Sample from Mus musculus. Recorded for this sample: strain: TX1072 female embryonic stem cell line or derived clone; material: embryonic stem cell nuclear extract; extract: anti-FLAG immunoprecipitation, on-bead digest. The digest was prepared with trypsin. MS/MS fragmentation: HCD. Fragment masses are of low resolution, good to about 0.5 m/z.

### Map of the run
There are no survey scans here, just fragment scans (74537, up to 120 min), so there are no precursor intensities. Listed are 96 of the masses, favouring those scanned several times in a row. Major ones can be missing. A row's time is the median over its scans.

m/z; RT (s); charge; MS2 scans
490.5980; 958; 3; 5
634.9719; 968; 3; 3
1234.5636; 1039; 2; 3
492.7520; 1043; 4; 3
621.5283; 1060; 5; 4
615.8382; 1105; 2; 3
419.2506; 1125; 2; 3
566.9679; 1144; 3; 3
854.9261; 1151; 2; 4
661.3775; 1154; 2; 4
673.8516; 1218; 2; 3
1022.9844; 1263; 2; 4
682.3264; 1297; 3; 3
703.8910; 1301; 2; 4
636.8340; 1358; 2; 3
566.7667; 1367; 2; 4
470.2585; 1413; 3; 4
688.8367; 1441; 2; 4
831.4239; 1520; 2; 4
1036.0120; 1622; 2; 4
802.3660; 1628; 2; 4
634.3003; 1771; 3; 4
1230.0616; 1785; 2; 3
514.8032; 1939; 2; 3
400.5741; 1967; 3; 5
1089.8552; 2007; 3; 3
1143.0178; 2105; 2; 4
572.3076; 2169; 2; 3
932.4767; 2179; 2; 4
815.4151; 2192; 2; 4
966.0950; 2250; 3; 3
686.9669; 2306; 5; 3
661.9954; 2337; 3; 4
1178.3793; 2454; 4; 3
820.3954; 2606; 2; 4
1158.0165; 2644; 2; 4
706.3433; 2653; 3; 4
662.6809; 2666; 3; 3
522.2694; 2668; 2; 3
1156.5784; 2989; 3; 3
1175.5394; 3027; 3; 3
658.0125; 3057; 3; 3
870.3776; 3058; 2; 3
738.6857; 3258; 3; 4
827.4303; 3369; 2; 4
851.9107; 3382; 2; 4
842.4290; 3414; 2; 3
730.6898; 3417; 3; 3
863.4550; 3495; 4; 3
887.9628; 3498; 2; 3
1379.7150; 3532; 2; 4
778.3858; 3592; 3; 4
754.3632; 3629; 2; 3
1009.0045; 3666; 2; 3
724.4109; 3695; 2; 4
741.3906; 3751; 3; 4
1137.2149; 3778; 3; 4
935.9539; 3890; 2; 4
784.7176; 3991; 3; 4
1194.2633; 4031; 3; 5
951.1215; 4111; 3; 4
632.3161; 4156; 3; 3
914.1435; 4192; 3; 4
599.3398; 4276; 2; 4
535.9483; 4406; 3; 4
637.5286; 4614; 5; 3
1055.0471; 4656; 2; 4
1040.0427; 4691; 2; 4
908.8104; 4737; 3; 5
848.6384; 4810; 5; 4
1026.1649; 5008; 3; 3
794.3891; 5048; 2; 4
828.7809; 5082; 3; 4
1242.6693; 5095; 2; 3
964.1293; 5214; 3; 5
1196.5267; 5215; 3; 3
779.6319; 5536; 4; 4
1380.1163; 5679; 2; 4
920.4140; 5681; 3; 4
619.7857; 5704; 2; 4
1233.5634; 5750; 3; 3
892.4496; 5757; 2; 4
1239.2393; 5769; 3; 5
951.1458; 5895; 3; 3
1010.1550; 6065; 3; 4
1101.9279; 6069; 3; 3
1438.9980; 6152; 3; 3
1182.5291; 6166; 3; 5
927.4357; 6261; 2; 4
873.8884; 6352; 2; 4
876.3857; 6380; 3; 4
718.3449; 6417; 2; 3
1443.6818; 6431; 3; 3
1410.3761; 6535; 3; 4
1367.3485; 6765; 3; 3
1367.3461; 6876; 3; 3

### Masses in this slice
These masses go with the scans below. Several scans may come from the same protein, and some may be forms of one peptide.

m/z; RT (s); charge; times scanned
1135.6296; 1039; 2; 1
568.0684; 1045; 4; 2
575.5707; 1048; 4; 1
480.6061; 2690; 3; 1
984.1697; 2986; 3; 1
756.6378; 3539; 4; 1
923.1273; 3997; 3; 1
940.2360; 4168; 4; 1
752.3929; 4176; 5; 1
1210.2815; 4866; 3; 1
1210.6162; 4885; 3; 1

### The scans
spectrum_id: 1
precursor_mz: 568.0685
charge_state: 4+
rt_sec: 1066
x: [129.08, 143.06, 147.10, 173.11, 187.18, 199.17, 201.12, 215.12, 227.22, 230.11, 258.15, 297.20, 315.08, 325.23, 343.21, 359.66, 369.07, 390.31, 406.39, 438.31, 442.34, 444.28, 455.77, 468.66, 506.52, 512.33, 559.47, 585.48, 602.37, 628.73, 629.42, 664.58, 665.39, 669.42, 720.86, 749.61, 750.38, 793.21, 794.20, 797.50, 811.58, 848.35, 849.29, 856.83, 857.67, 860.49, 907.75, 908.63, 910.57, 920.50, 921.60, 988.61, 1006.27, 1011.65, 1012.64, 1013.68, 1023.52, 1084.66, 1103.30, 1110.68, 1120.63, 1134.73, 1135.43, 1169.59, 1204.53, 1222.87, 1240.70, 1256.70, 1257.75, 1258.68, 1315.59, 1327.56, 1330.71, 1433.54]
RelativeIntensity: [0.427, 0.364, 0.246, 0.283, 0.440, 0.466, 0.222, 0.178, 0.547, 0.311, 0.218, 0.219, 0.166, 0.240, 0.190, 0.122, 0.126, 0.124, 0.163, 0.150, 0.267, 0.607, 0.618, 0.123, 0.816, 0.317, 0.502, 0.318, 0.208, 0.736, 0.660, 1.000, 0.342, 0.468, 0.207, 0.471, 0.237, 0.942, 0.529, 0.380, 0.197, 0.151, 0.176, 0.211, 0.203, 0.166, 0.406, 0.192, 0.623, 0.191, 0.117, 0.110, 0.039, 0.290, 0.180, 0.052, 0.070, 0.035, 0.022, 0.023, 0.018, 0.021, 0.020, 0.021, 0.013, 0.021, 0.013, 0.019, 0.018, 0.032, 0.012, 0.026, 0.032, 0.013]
Matched peaks:
- y1, 147.10
- y10, 1011.65
- y10(2+), 506.52
- y12(2+), 585.48
- y13, 1256.70
- y13(2+), 628.73
- y14, 1327.56
- y14(2+), 664.58
- y15(2+), 720.86
- y16(2+), 749.61
- y17(2+), 793.21
- y18(2+), 856.83
- y19(2+), 907.75
- b2, 143.06
- b3, 230.11
- b4, 343.21
- b14, 1258.68
- y1-18, 129.08
- y2-17, 258.15
- b4-18, 325.23
- b5-18, 438.31
- b9-18, 811.58
- b15-18(2+), 669.42
- y6(2+) or a4, 315.08
- y10+i, 1012.64
- y13+i, 1257.75
Rank 1: AASLLTQSGLASSAPAKSPGAQKK
Certainty: 0.99
From: a variant or close relative of Ribosomal L1 domain-containing protein 1 (Rsl1d1, Q8BVY0)

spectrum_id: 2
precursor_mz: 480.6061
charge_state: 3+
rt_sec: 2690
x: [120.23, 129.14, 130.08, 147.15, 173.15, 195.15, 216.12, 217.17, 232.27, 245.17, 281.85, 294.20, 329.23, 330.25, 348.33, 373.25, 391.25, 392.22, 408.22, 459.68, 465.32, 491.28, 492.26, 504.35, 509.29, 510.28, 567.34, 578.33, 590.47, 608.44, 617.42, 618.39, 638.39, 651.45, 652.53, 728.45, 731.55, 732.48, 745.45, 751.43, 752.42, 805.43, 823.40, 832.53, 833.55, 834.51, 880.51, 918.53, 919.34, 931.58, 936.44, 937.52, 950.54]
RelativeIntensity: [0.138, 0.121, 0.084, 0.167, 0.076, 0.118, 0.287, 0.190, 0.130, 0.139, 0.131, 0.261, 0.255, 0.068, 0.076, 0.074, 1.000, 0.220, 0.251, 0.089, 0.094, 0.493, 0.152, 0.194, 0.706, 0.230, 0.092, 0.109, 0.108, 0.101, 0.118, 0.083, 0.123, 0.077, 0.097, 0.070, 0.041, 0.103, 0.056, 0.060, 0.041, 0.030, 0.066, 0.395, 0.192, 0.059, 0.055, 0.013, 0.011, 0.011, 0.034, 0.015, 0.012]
Matched peaks:
- y1, 147.15
- y3, 391.25
- y4, 504.35
- y5, 617.42
- y6, 745.45
- y7, 832.53
- y8, 931.58
- b2, 195.15
- b4, 408.22
- b5, 509.29
- b6, 608.44
- b7(2+), 348.33
- b8, 823.40
- b9, 936.44
- y1-18, 129.14
- y6-17, 728.45
- b5-18, 491.28
- b8-18, 805.43
- b9-18, 918.53
- b12-18(2+), 638.39
- y2 or b3, 294.20
- imm F, 120.23
- y3+i, 392.22
- b5+i, 510.28
- y7+i, 833.55
- b9+i, 937.52
Rank 1: HGVNTVSQIIPFK
Certainty: 0.99
From: a variant or close relative of Ribosomal L1 domain-containing protein 1 (Rsl1d1, Q8BVY0)

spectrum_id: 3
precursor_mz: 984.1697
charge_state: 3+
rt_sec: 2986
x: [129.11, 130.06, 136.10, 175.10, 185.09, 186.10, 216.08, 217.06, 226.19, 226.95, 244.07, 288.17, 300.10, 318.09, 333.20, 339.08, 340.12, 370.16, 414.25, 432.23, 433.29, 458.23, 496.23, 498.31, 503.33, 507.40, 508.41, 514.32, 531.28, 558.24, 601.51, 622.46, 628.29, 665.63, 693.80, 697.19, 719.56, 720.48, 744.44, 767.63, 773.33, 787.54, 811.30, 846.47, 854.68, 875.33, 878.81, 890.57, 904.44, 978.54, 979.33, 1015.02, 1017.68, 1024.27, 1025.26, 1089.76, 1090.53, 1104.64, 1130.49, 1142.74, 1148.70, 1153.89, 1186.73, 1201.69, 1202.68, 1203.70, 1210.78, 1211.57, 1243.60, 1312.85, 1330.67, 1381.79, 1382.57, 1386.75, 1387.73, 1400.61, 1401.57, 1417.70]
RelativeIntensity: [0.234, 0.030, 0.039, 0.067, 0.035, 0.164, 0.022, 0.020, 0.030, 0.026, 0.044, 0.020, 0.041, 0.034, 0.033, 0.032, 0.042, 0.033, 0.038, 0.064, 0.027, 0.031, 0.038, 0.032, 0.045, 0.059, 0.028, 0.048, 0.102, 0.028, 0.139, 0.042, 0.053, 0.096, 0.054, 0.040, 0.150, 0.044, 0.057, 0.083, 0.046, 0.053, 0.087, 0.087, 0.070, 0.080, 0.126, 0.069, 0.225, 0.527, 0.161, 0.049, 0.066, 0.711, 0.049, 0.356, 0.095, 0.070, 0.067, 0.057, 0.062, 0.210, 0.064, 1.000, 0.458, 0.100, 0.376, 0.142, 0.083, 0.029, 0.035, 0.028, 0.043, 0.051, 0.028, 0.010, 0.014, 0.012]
Matched peaks:
- y1, 175.10
- y2, 288.17
- y7, 744.44
- y10, 1017.68
- y11, 1104.64
- y12, 1201.69
- y12(2+), 601.51
- y13(2+), 665.63
- y14, 1386.75
- y15(2+), 767.63
- y17(2+), 854.68
- y20(2+), 1024.27
- y21(2+), 1089.76
- y22(2+), 1153.89
- y23(2+), 1210.78
- y25(3+), 878.81
- y26(2+), 1381.79
- b3, 318.09
- b4, 432.23
- b5, 531.28
- b7, 773.33
- b8, 904.44
- b10, 1130.49
- b11, 1243.60
- b11(2+), 622.46
- b12, 1330.67
- b13, 1417.70
- b16(2+), 875.33
- b4-18, 414.25
- b5-17, 514.32
- b6-17, 628.29
- y16(2+) or b15(2+), 811.30
- precursor-18(3+), 978.54
- y12+i, 1202.68
- y14+i, 1387.73
Rank 1: STENVNKMPELSSFGKPSSSVQGTGLIR
Certainty: 0.99
From: Rho GTPase-activating protein 12 (Arhgap12, Q8C0D4)

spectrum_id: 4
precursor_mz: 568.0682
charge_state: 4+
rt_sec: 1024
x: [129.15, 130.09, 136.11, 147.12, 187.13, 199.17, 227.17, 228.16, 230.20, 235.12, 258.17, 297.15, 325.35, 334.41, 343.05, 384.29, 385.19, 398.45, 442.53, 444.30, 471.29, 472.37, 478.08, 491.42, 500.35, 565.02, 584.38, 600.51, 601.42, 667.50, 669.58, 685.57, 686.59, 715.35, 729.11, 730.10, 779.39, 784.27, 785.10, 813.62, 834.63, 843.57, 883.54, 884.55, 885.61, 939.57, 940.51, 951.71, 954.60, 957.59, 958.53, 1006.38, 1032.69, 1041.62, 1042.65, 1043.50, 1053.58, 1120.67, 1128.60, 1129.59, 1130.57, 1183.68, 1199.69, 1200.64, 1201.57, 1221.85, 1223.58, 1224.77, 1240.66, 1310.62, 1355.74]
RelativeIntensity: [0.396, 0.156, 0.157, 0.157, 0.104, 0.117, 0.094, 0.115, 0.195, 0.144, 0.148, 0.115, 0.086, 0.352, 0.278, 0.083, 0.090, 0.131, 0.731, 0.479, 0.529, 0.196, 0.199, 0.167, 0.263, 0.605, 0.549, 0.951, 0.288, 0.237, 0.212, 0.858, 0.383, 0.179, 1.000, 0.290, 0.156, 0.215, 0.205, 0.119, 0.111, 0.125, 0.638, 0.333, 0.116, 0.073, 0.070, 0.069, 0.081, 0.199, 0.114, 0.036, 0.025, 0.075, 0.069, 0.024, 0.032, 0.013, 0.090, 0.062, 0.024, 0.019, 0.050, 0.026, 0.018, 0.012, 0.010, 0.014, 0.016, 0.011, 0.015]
Matched peaks:
- y1, 147.12
- y5, 500.35
- y7, 715.35
- y9, 883.54
- y9(2+), 442.53
- y10, 954.60
- y10(2+), 478.08
- y11, 1041.62
- y12, 1128.60
- y12(2+), 565.02
- y13, 1199.69
- y13(2+), 600.51
- y15(2+), 685.57
- y16(2+), 729.11
- y18(2+), 843.57
- b3(2+), 136.11
- b5, 471.29
- b6, 584.38
- b8, 813.62
- b10, 957.59
- y1-18, 129.15
- y2-17, 258.17
- y18-18(2+), 834.63
- b7-18, 667.50
- b10-18, 939.57
- b5+i, 472.37
- y9+i, 884.55
- b10+i, 958.53
- y12+i, 1129.59
- y13+i, 1200.64
Rank 1: KAASLLTQSGLASSAPAKSPGAQK
Certainty: 0.99
From: a variant or close relative of Ribosomal L1 domain-containing protein 1 (Rsl1d1, Q8BVY0)

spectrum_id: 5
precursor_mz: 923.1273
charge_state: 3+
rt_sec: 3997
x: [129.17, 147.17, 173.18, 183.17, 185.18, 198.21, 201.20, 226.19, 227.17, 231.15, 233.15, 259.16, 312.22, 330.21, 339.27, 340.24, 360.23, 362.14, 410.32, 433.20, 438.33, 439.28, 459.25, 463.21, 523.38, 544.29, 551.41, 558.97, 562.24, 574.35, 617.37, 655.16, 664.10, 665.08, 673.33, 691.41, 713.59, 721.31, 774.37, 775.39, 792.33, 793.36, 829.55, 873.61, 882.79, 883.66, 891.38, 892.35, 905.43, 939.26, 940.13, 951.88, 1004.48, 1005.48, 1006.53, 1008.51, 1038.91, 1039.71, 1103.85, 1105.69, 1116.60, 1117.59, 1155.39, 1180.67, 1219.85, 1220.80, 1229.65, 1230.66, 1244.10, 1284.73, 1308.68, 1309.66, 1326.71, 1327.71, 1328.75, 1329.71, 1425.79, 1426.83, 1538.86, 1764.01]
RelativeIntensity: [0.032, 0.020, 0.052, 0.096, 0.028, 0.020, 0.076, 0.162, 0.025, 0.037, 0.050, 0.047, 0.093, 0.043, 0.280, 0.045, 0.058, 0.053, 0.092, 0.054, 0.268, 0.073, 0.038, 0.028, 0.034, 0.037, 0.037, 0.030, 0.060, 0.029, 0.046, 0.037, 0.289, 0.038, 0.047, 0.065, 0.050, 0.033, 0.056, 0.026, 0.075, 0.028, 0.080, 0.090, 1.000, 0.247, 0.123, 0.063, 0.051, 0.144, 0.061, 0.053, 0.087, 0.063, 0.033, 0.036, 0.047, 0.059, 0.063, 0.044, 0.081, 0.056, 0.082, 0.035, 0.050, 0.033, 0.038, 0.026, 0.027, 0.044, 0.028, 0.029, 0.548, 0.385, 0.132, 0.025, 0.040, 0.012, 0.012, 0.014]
Matched peaks:
- y1, 147.17
- y3, 360.23
- y5, 617.37
- y7, 829.55
- y10, 1116.60
- y10(2+), 558.97
- y12, 1326.71
- y12(2+), 664.10
- y13, 1425.79
- y13(2+), 713.59
- y16, 1764.01
- y16(2+), 882.79
- y17(2+), 939.26
- y20(2+), 1103.85
- y21(2+), 1155.39
- y22(2+), 1219.85
- b2, 201.20
- b3, 330.21
- b4, 459.25
- b5, 562.24
- b6, 691.41
- b8, 891.38
- b9, 1004.48
- b13(2+), 721.31
- y1-18, 129.17
- y12-18, 1308.68
- y16-18(2+), 873.61
- b2-18, 183.17
- b3-18, 312.22
- b5-18, 544.29
- b6-18, 673.33
- a2, 173.18
- a7, 792.33
- b8+i, 892.35
- b9+i, 1005.48
- y10+i, 1117.59
- y12+i, 1327.71
- y13+i, 1426.83
Rank 1: VTEECEEAIPQLVPIGETPDKENVK
Certainty: 0.99
From: Ribosomal L1 domain-containing protein 1 (Rsl1d1, Q8BVY0)

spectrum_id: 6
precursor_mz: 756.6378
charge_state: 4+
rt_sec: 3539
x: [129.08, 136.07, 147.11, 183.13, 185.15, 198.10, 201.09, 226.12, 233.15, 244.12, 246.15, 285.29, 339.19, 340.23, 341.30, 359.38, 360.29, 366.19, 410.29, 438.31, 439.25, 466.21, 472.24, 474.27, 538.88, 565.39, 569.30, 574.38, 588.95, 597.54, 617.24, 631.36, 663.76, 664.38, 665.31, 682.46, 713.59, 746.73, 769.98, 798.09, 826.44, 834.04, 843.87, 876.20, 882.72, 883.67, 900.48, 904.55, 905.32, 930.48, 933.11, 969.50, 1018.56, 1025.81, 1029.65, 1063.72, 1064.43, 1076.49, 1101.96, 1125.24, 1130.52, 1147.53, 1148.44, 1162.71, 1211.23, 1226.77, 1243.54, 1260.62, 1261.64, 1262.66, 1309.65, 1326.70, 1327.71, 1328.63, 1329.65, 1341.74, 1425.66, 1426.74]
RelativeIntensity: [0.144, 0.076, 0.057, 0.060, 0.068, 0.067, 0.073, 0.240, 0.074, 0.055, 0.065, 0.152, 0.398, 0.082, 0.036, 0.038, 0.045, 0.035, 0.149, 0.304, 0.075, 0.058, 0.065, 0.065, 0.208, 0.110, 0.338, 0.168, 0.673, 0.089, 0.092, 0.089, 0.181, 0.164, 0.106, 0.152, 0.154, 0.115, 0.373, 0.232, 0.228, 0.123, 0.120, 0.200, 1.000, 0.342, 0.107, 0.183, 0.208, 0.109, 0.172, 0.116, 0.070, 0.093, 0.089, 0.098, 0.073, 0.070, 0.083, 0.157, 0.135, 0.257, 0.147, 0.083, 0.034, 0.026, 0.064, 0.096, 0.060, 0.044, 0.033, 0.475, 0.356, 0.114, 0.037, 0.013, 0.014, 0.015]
Against scan 5, this peptide measures about 256.16 Da heavier. Shared peaks include scan 5's y1, y3, y5, y12, y12(2+), y13, y13(2+) and y16(2+). Moved by the same mass: scan 5's b8 to 1147.53 (b10 here), b9 to 1260.62 (b11 here).
Matched peaks:
- y1, 147.11
- y2, 246.15
- y3, 360.29
- y5, 617.24
- y8, 930.48
- y12, 1326.70
- y12(2+), 663.76
- y13, 1425.66
- y13(2+), 713.59
- y14(2+), 769.98
- y15(2+), 834.04
- y16(2+), 882.72
- y16(3+), 588.95
- b8(2+), 474.27
- b9, 1076.49
- b9(2+), 538.88
- b10, 1147.53
- b10(2+), 574.38
- b11, 1260.62
- y4-17, 472.24
- y12-17, 1309.65
- b3-17, 339.19
- b5-17, 569.30
- b10-17, 1130.52
- b11-17, 1243.54
- y1-18 or b2(2+), 129.08
- b10+i, 1148.44
- b11+i, 1261.64
- y12+i, 1327.71
- y13+i, 1426.74
Rank 1: QKVTEECEEAIPQLVPIGETPDKENVK
Certainty: 0.99
From: Ribosomal L1 domain-containing protein 1 (Rsl1d1, Q8BVY0)

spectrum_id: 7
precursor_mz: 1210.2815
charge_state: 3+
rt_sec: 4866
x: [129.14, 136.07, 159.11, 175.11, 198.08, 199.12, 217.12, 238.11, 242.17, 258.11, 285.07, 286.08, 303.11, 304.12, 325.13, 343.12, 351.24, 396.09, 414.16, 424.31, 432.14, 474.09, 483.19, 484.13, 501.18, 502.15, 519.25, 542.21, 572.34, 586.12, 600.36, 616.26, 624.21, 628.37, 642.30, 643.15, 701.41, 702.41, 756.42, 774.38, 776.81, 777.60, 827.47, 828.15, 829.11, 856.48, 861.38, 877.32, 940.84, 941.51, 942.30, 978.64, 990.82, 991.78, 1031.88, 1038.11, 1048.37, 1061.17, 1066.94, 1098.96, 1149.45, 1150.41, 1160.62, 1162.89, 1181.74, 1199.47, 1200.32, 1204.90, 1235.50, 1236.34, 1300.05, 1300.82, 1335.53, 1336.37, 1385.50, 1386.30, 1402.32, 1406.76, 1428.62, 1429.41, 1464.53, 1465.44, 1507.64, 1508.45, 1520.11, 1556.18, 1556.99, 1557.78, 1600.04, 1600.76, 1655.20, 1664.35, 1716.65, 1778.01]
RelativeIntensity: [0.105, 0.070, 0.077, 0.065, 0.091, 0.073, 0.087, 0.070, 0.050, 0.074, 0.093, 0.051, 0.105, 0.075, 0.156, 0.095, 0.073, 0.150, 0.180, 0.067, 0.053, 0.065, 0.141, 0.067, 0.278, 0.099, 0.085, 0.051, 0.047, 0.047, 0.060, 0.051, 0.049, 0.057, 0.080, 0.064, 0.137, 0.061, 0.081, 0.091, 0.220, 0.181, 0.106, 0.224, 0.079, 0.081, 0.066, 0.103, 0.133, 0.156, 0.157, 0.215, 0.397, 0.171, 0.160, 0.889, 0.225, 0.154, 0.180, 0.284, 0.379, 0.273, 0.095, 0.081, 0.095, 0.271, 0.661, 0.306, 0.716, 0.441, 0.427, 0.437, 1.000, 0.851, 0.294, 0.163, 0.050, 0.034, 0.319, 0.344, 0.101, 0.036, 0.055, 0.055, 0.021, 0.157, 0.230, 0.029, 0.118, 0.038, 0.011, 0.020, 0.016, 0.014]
Matched peaks:
- y1, 175.11
- y5, 701.41
- y5(2+), 351.24
- y9(2+), 586.12
- y10(2+), 642.30
- y14(2+), 827.47
- y15(2+), 877.32
- y17(2+), 990.82
- y18(2+), 1048.37
- y19(2+), 1098.96
- y20(2+), 1149.45
- y21(2+), 1199.47
- y22(2+), 1235.50
- y23(2+), 1300.05
- y24(2+), 1335.53
- y26(2+), 1428.62
- y28(2+), 1507.64
- y29(2+), 1556.18
- y30(3+), 1066.94
- b4, 303.11
- b5, 432.14
- b6, 519.25
- b7, 616.26
- b9, 774.38
- b10, 861.38
- b13, 1160.62
- b3-18, 198.08
- b4-18, 285.07
- b5-18, 414.16
- b6-18, 501.18
- b9-18, 756.42
- b11-18, 942.30
- b6-18+i, 502.15
- y5+i, 702.41
Rank 1: GSASESPSASVAEATTTDVQVTPTALLQLDREQIR
Certainty: 0.99
From: Ribosomal L1 domain-containing protein 1 (Rsl1d1, Q8BVY0)

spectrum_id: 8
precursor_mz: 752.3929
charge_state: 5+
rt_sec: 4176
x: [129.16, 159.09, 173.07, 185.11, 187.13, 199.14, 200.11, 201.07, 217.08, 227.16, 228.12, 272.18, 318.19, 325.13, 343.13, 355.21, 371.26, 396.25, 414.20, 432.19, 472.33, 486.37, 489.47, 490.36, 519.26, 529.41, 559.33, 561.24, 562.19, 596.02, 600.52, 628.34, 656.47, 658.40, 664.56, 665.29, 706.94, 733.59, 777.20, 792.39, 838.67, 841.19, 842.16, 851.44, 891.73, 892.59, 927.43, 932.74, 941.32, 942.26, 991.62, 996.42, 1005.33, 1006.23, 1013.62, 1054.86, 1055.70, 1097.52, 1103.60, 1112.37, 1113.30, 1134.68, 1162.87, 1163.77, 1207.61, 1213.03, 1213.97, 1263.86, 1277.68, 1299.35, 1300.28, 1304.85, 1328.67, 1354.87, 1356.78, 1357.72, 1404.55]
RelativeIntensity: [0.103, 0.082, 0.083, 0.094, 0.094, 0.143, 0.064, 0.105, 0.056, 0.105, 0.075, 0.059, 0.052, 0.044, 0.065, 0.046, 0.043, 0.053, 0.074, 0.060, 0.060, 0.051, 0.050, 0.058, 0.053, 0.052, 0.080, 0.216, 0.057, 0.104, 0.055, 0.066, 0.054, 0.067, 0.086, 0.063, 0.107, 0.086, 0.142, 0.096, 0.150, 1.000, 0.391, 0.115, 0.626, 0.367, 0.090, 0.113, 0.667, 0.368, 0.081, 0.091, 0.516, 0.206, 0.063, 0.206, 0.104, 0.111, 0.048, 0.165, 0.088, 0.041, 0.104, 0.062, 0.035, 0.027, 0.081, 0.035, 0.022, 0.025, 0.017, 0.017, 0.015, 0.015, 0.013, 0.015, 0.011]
Matched peaks:
- y8(2+), 529.41
- y13(2+), 792.39
- y14(2+), 841.19
- y15(2+), 891.73
- y16(2+), 941.32
- y17(2+), 1005.33
- y18(2+), 1054.86
- y19(2+), 1112.37
- y20(2+), 1162.87
- y21(2+), 1213.03
- y22(2+), 1263.86
- y23(2+), 1299.35
- b5, 432.19
- b6, 519.26
- y1-18, 129.16
- y5-17, 656.47
- b5-18, 414.20
- b27-18(2+), 1277.68
- y7-17 or y25-18(3+), 927.43
Rank 1: GSASESPSASVAEATTTDVQVTPTALLQLDREQIRK picked at isotope +1
Certainty: 0.90
From: Ribosomal L1 domain-containing protein 1 (Rsl1d1, Q8BVY0)

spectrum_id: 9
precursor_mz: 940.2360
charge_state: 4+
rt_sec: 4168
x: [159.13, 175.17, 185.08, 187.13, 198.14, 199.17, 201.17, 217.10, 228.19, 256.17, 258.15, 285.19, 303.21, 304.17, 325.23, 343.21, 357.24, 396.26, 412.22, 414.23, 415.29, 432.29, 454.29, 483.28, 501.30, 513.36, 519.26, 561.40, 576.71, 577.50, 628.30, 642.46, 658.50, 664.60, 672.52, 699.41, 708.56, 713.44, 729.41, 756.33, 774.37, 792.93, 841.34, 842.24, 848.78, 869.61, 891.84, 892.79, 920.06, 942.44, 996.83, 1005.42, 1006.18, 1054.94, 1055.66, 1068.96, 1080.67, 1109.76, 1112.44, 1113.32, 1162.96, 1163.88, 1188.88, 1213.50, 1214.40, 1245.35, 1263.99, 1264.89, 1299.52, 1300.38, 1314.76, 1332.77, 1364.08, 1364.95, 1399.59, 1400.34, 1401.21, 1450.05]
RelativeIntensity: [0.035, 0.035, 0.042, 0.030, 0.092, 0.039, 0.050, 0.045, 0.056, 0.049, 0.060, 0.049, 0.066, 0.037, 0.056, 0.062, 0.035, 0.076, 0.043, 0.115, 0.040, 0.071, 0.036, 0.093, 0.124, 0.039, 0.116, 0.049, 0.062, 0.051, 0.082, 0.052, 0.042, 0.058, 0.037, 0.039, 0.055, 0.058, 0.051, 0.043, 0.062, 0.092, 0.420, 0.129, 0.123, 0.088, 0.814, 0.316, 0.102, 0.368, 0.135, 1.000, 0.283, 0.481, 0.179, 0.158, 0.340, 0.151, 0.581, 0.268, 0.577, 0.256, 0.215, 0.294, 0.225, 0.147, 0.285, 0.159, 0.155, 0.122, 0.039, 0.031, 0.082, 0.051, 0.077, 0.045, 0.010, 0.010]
Compared with scan 7, this peptide measures about 129.09 Da heavier. Shared peaks include scan 7's b5, b6 and b9. Moved by the same mass, divided by the ion's charge: scan 7's y14(2+) to 891.84 (y15(2+) here), y17(2+) to 1054.94 (y18(2+) here), y18(2+) to 1112.44 (y19(2+) here), y21(2+) to 1263.99 (y22(2+) here), y30(3+) to 1109.76 (y31(3+) here).
Matched peaks:
- y13(2+), 792.93
- y14(2+), 841.34
- y15(2+), 891.84
- y17(2+), 1005.42
- y18(2+), 1054.94
- y19(2+), 1112.44
- y20(2+), 1162.96
- y22(2+), 1263.99
- y24(2+), 1364.08
- y30(3+), 1080.67
- y31(3+), 1109.76
- b5, 432.29
- b6, 519.26
- b9, 774.37
- b15, 1332.77
- b3-18, 198.14
- b5-18, 414.23
- b6-18, 501.30
- b9-18, 756.33
- b11-18, 942.44
- b14-18 or y21(2+), 1213.50
- y10 or y23(2+), 1299.52
Rank 1: GSASESPSASVAEATTTDVQVTPTALLQ(+0.98)LDREQIRK
Certainty: 0.50
Close rivals: GSASESPSASVAEATTTDVQVTPTALLQLDREQ(+0.98)IRK 0.15; GSASESPSASVAEATTTDVQ(+0.98)VTPTALLQLDREQIRK 0.10; GSASESPSASVAEATTTDVQVTPTALLQLDREQIR(+0.98)K 0.05
From: Ribosomal L1 domain-containing protein 1 (Rsl1d1, Q8BVY0)

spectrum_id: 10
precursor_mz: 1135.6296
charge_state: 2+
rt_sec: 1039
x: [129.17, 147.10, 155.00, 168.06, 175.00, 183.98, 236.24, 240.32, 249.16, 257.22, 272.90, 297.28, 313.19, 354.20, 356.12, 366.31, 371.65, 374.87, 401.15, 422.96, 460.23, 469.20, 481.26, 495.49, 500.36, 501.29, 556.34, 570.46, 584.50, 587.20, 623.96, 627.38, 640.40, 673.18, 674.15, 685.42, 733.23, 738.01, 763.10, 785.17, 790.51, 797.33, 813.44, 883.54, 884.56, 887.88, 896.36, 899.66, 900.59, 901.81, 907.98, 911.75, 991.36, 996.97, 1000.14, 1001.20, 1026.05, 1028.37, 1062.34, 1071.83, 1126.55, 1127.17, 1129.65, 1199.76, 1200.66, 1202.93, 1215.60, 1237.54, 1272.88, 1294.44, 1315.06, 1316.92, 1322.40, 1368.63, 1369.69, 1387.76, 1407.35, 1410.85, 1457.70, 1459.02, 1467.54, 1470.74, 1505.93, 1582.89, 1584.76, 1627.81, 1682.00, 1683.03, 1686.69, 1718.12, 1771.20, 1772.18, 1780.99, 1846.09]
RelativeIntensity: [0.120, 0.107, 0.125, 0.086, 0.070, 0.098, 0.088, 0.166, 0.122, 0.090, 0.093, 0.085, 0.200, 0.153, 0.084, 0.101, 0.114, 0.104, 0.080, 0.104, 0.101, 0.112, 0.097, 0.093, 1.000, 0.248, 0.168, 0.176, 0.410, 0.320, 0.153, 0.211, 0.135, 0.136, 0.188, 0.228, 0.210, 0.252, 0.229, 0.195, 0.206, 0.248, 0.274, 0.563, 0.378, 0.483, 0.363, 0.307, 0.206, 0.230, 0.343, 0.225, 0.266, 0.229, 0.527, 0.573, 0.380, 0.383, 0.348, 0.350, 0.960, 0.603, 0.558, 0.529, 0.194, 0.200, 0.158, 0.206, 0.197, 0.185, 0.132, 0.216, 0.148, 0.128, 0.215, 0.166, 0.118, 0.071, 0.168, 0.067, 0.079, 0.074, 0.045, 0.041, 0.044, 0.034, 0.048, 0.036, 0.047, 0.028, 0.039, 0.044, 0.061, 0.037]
Matched peaks:
- y1, 147.10
- y5, 500.36
- y6, 587.20
- y9, 883.54
- y13, 1199.76
- y17, 1584.76
- y21(2+), 1000.14
- b6, 584.50
- b7, 685.42
- b8, 813.44
- y1-18, 129.17
- y2-18, 257.22
- y19-18, 1780.99
- a6, 556.34
- b23(2+) or y23-18(2+), 1062.34
- y15 or b15-17, 1369.69
- precursor-18(2+), 1126.55
- y5+i, 501.29
- y9+i, 884.56
- y13+i, 1200.66
Rank 1: KAASLLTQSGLASSAPAKSPGAQK picked at isotope +1
Certainty: 0.75
From: a variant or close relative of Ribosomal L1 domain-containing protein 1 (Rsl1d1, Q8BVY0), if the peptide is right

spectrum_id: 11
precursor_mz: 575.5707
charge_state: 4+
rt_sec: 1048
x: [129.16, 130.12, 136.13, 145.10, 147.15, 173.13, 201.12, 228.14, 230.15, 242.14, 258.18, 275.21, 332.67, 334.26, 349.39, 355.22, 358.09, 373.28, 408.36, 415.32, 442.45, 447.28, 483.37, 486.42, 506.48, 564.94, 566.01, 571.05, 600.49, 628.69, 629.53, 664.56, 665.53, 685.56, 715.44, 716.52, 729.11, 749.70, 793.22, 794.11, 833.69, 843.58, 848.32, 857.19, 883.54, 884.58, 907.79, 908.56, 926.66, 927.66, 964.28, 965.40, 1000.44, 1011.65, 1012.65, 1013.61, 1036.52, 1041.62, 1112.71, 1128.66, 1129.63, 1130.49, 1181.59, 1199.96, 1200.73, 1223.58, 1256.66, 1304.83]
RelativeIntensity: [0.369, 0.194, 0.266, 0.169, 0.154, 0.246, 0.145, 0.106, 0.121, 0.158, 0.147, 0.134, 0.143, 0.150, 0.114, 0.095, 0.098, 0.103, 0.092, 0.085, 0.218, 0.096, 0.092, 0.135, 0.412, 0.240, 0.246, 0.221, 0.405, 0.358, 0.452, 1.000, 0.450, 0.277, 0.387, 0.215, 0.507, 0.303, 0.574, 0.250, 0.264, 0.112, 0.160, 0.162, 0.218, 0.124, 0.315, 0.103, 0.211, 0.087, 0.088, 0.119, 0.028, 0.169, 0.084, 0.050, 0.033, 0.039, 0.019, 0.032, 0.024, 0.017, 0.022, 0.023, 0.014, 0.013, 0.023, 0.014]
Matched peaks:
- y1, 147.15
- y2, 275.21
- y8, 843.58
- y10, 1011.65
- y10(2+), 506.48
- y13, 1256.66
- y14(2+), 664.56
- y16(2+), 749.70
- y18(2+), 857.19
- y19(2+), 907.79
- y20(2+), 964.28
- b2, 173.13
- b4, 373.28
- b5, 486.42
- b12(2+), 566.01
- b16(2+), 729.11
- y1-18, 129.16
- y2-17, 258.18
- b3-18, 242.14
- b4-18, 355.22
- b13-18(2+), 600.49
- a2, 145.10
- y13(2+) or y6, 628.69
- y7 or b7, 715.44
- y17(2+) or b17(2+), 793.22
- y10+i, 1012.65
Rank 1: ATSLLTQSGLASSAPAKSPGAQKK
Certainty: 0.99
From: Ribosomal L1 domain-containing protein 1 (Rsl1d1, Q8BVY0)

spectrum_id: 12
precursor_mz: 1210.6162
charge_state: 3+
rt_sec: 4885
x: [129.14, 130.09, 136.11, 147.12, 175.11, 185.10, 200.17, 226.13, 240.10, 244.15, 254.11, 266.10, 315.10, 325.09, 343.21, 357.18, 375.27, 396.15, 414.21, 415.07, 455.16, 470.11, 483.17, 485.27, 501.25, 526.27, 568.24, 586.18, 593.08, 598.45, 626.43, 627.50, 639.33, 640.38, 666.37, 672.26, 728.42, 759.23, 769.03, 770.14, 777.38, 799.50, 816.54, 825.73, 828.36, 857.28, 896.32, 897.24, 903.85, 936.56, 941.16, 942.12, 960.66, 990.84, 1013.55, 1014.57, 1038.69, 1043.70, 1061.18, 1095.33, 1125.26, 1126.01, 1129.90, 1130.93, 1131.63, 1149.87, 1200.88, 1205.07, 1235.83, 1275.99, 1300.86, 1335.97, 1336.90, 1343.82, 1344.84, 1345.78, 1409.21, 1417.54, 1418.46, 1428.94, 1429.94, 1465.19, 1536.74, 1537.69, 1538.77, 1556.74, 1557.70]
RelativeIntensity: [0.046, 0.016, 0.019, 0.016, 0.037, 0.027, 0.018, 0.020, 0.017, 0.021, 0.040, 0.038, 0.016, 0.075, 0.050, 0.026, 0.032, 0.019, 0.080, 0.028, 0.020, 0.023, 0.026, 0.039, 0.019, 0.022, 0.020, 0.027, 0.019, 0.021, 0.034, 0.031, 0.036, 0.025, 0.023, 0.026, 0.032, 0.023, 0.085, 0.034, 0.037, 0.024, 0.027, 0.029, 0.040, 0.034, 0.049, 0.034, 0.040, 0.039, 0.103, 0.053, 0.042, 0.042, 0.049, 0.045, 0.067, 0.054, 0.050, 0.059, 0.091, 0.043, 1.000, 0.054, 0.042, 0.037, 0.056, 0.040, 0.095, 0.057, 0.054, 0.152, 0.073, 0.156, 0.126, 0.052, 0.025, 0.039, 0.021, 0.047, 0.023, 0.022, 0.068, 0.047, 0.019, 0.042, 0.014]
Against scan 7, this peptide measures about 1.00 Da heavier. Shared peaks include scan 7's y1, y20(2+), y22(2+), y24(2+) and y26(2+).
Matched peaks:
- y1, 175.11
- y20(2+), 1149.87
- y22(2+), 1235.83
- y24(2+), 1335.97
- y26(2+), 1428.94
- b30(2+), 1465.19
- y6-17, 799.50
- b5-18, 414.21
- b12-18, 1013.55
- b24-17(2+), 1129.90
- b5-18+i, 415.07
Rank 1: GSASESPSASVAEATTTDVQVTPTALLQ(+0.98)LDREQIR
Certainty: 0.50
Close rivals: GSASESPSASVAEATTTDVQVTPTALLQLDREQ(+0.98)IR 0.10; GSASESPSASVAEATTTDVQVTPTALLQLDREQIR picked at isotope +1 0.10; GSASESPSASVAEATTTDVQ(+0.98)VTPTALLQLDREQIR 0.05
From: Ribosomal L1 domain-containing protein 1 (Rsl1d1, Q8BVY0), if the peptide is right

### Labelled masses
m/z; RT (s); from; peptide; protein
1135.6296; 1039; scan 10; KAASLLTQSGLASSAPAKSPGAQK picked at isotope +1 (uncertain); a variant or close relative of Rsl1d1, if the peptide is right
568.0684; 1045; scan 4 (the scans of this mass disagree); KAASLLTQSGLASSAPAKSPGAQK; a variant or close relative of Rsl1d1
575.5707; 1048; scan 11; ATSLLTQSGLASSAPAKSPGAQKK; Rsl1d1
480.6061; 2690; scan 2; HGVNTVSQIIPFK; a variant or close relative of Rsl1d1
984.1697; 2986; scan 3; STENVNKMPELSSFGKPSSSVQGTGLIR; Arhgap12
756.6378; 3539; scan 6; QKVTEECEEAIPQLVPIGETPDKENVK; Rsl1d1
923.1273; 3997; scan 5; VTEECEEAIPQLVPIGETPDKENVK; Rsl1d1
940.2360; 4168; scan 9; GSASESPSASVAEATTTDVQVTPTALLQ(+0.98)LDREQIRK (site uncertain); Rsl1d1
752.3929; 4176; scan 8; GSASESPSASVAEATTTDVQVTPTALLQLDREQIRK picked at isotope +1; Rsl1d1
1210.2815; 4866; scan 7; GSASESPSASVAEATTTDVQVTPTALLQLDREQIR; Rsl1d1
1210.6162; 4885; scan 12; GSASESPSASVAEATTTDVQVTPTALLQ(+0.98)LDREQIR (uncertain); Rsl1d1, if the peptide is right

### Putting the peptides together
- Scans 1, 2, 4, 5, 6, 7, 8, 9 and 11: 8 peptides of Ribosomal L1 domain-containing protein 1 (Rsl1d1, Q8BVY0) or of its close relatives. Scans 10 and 12 may belong here too.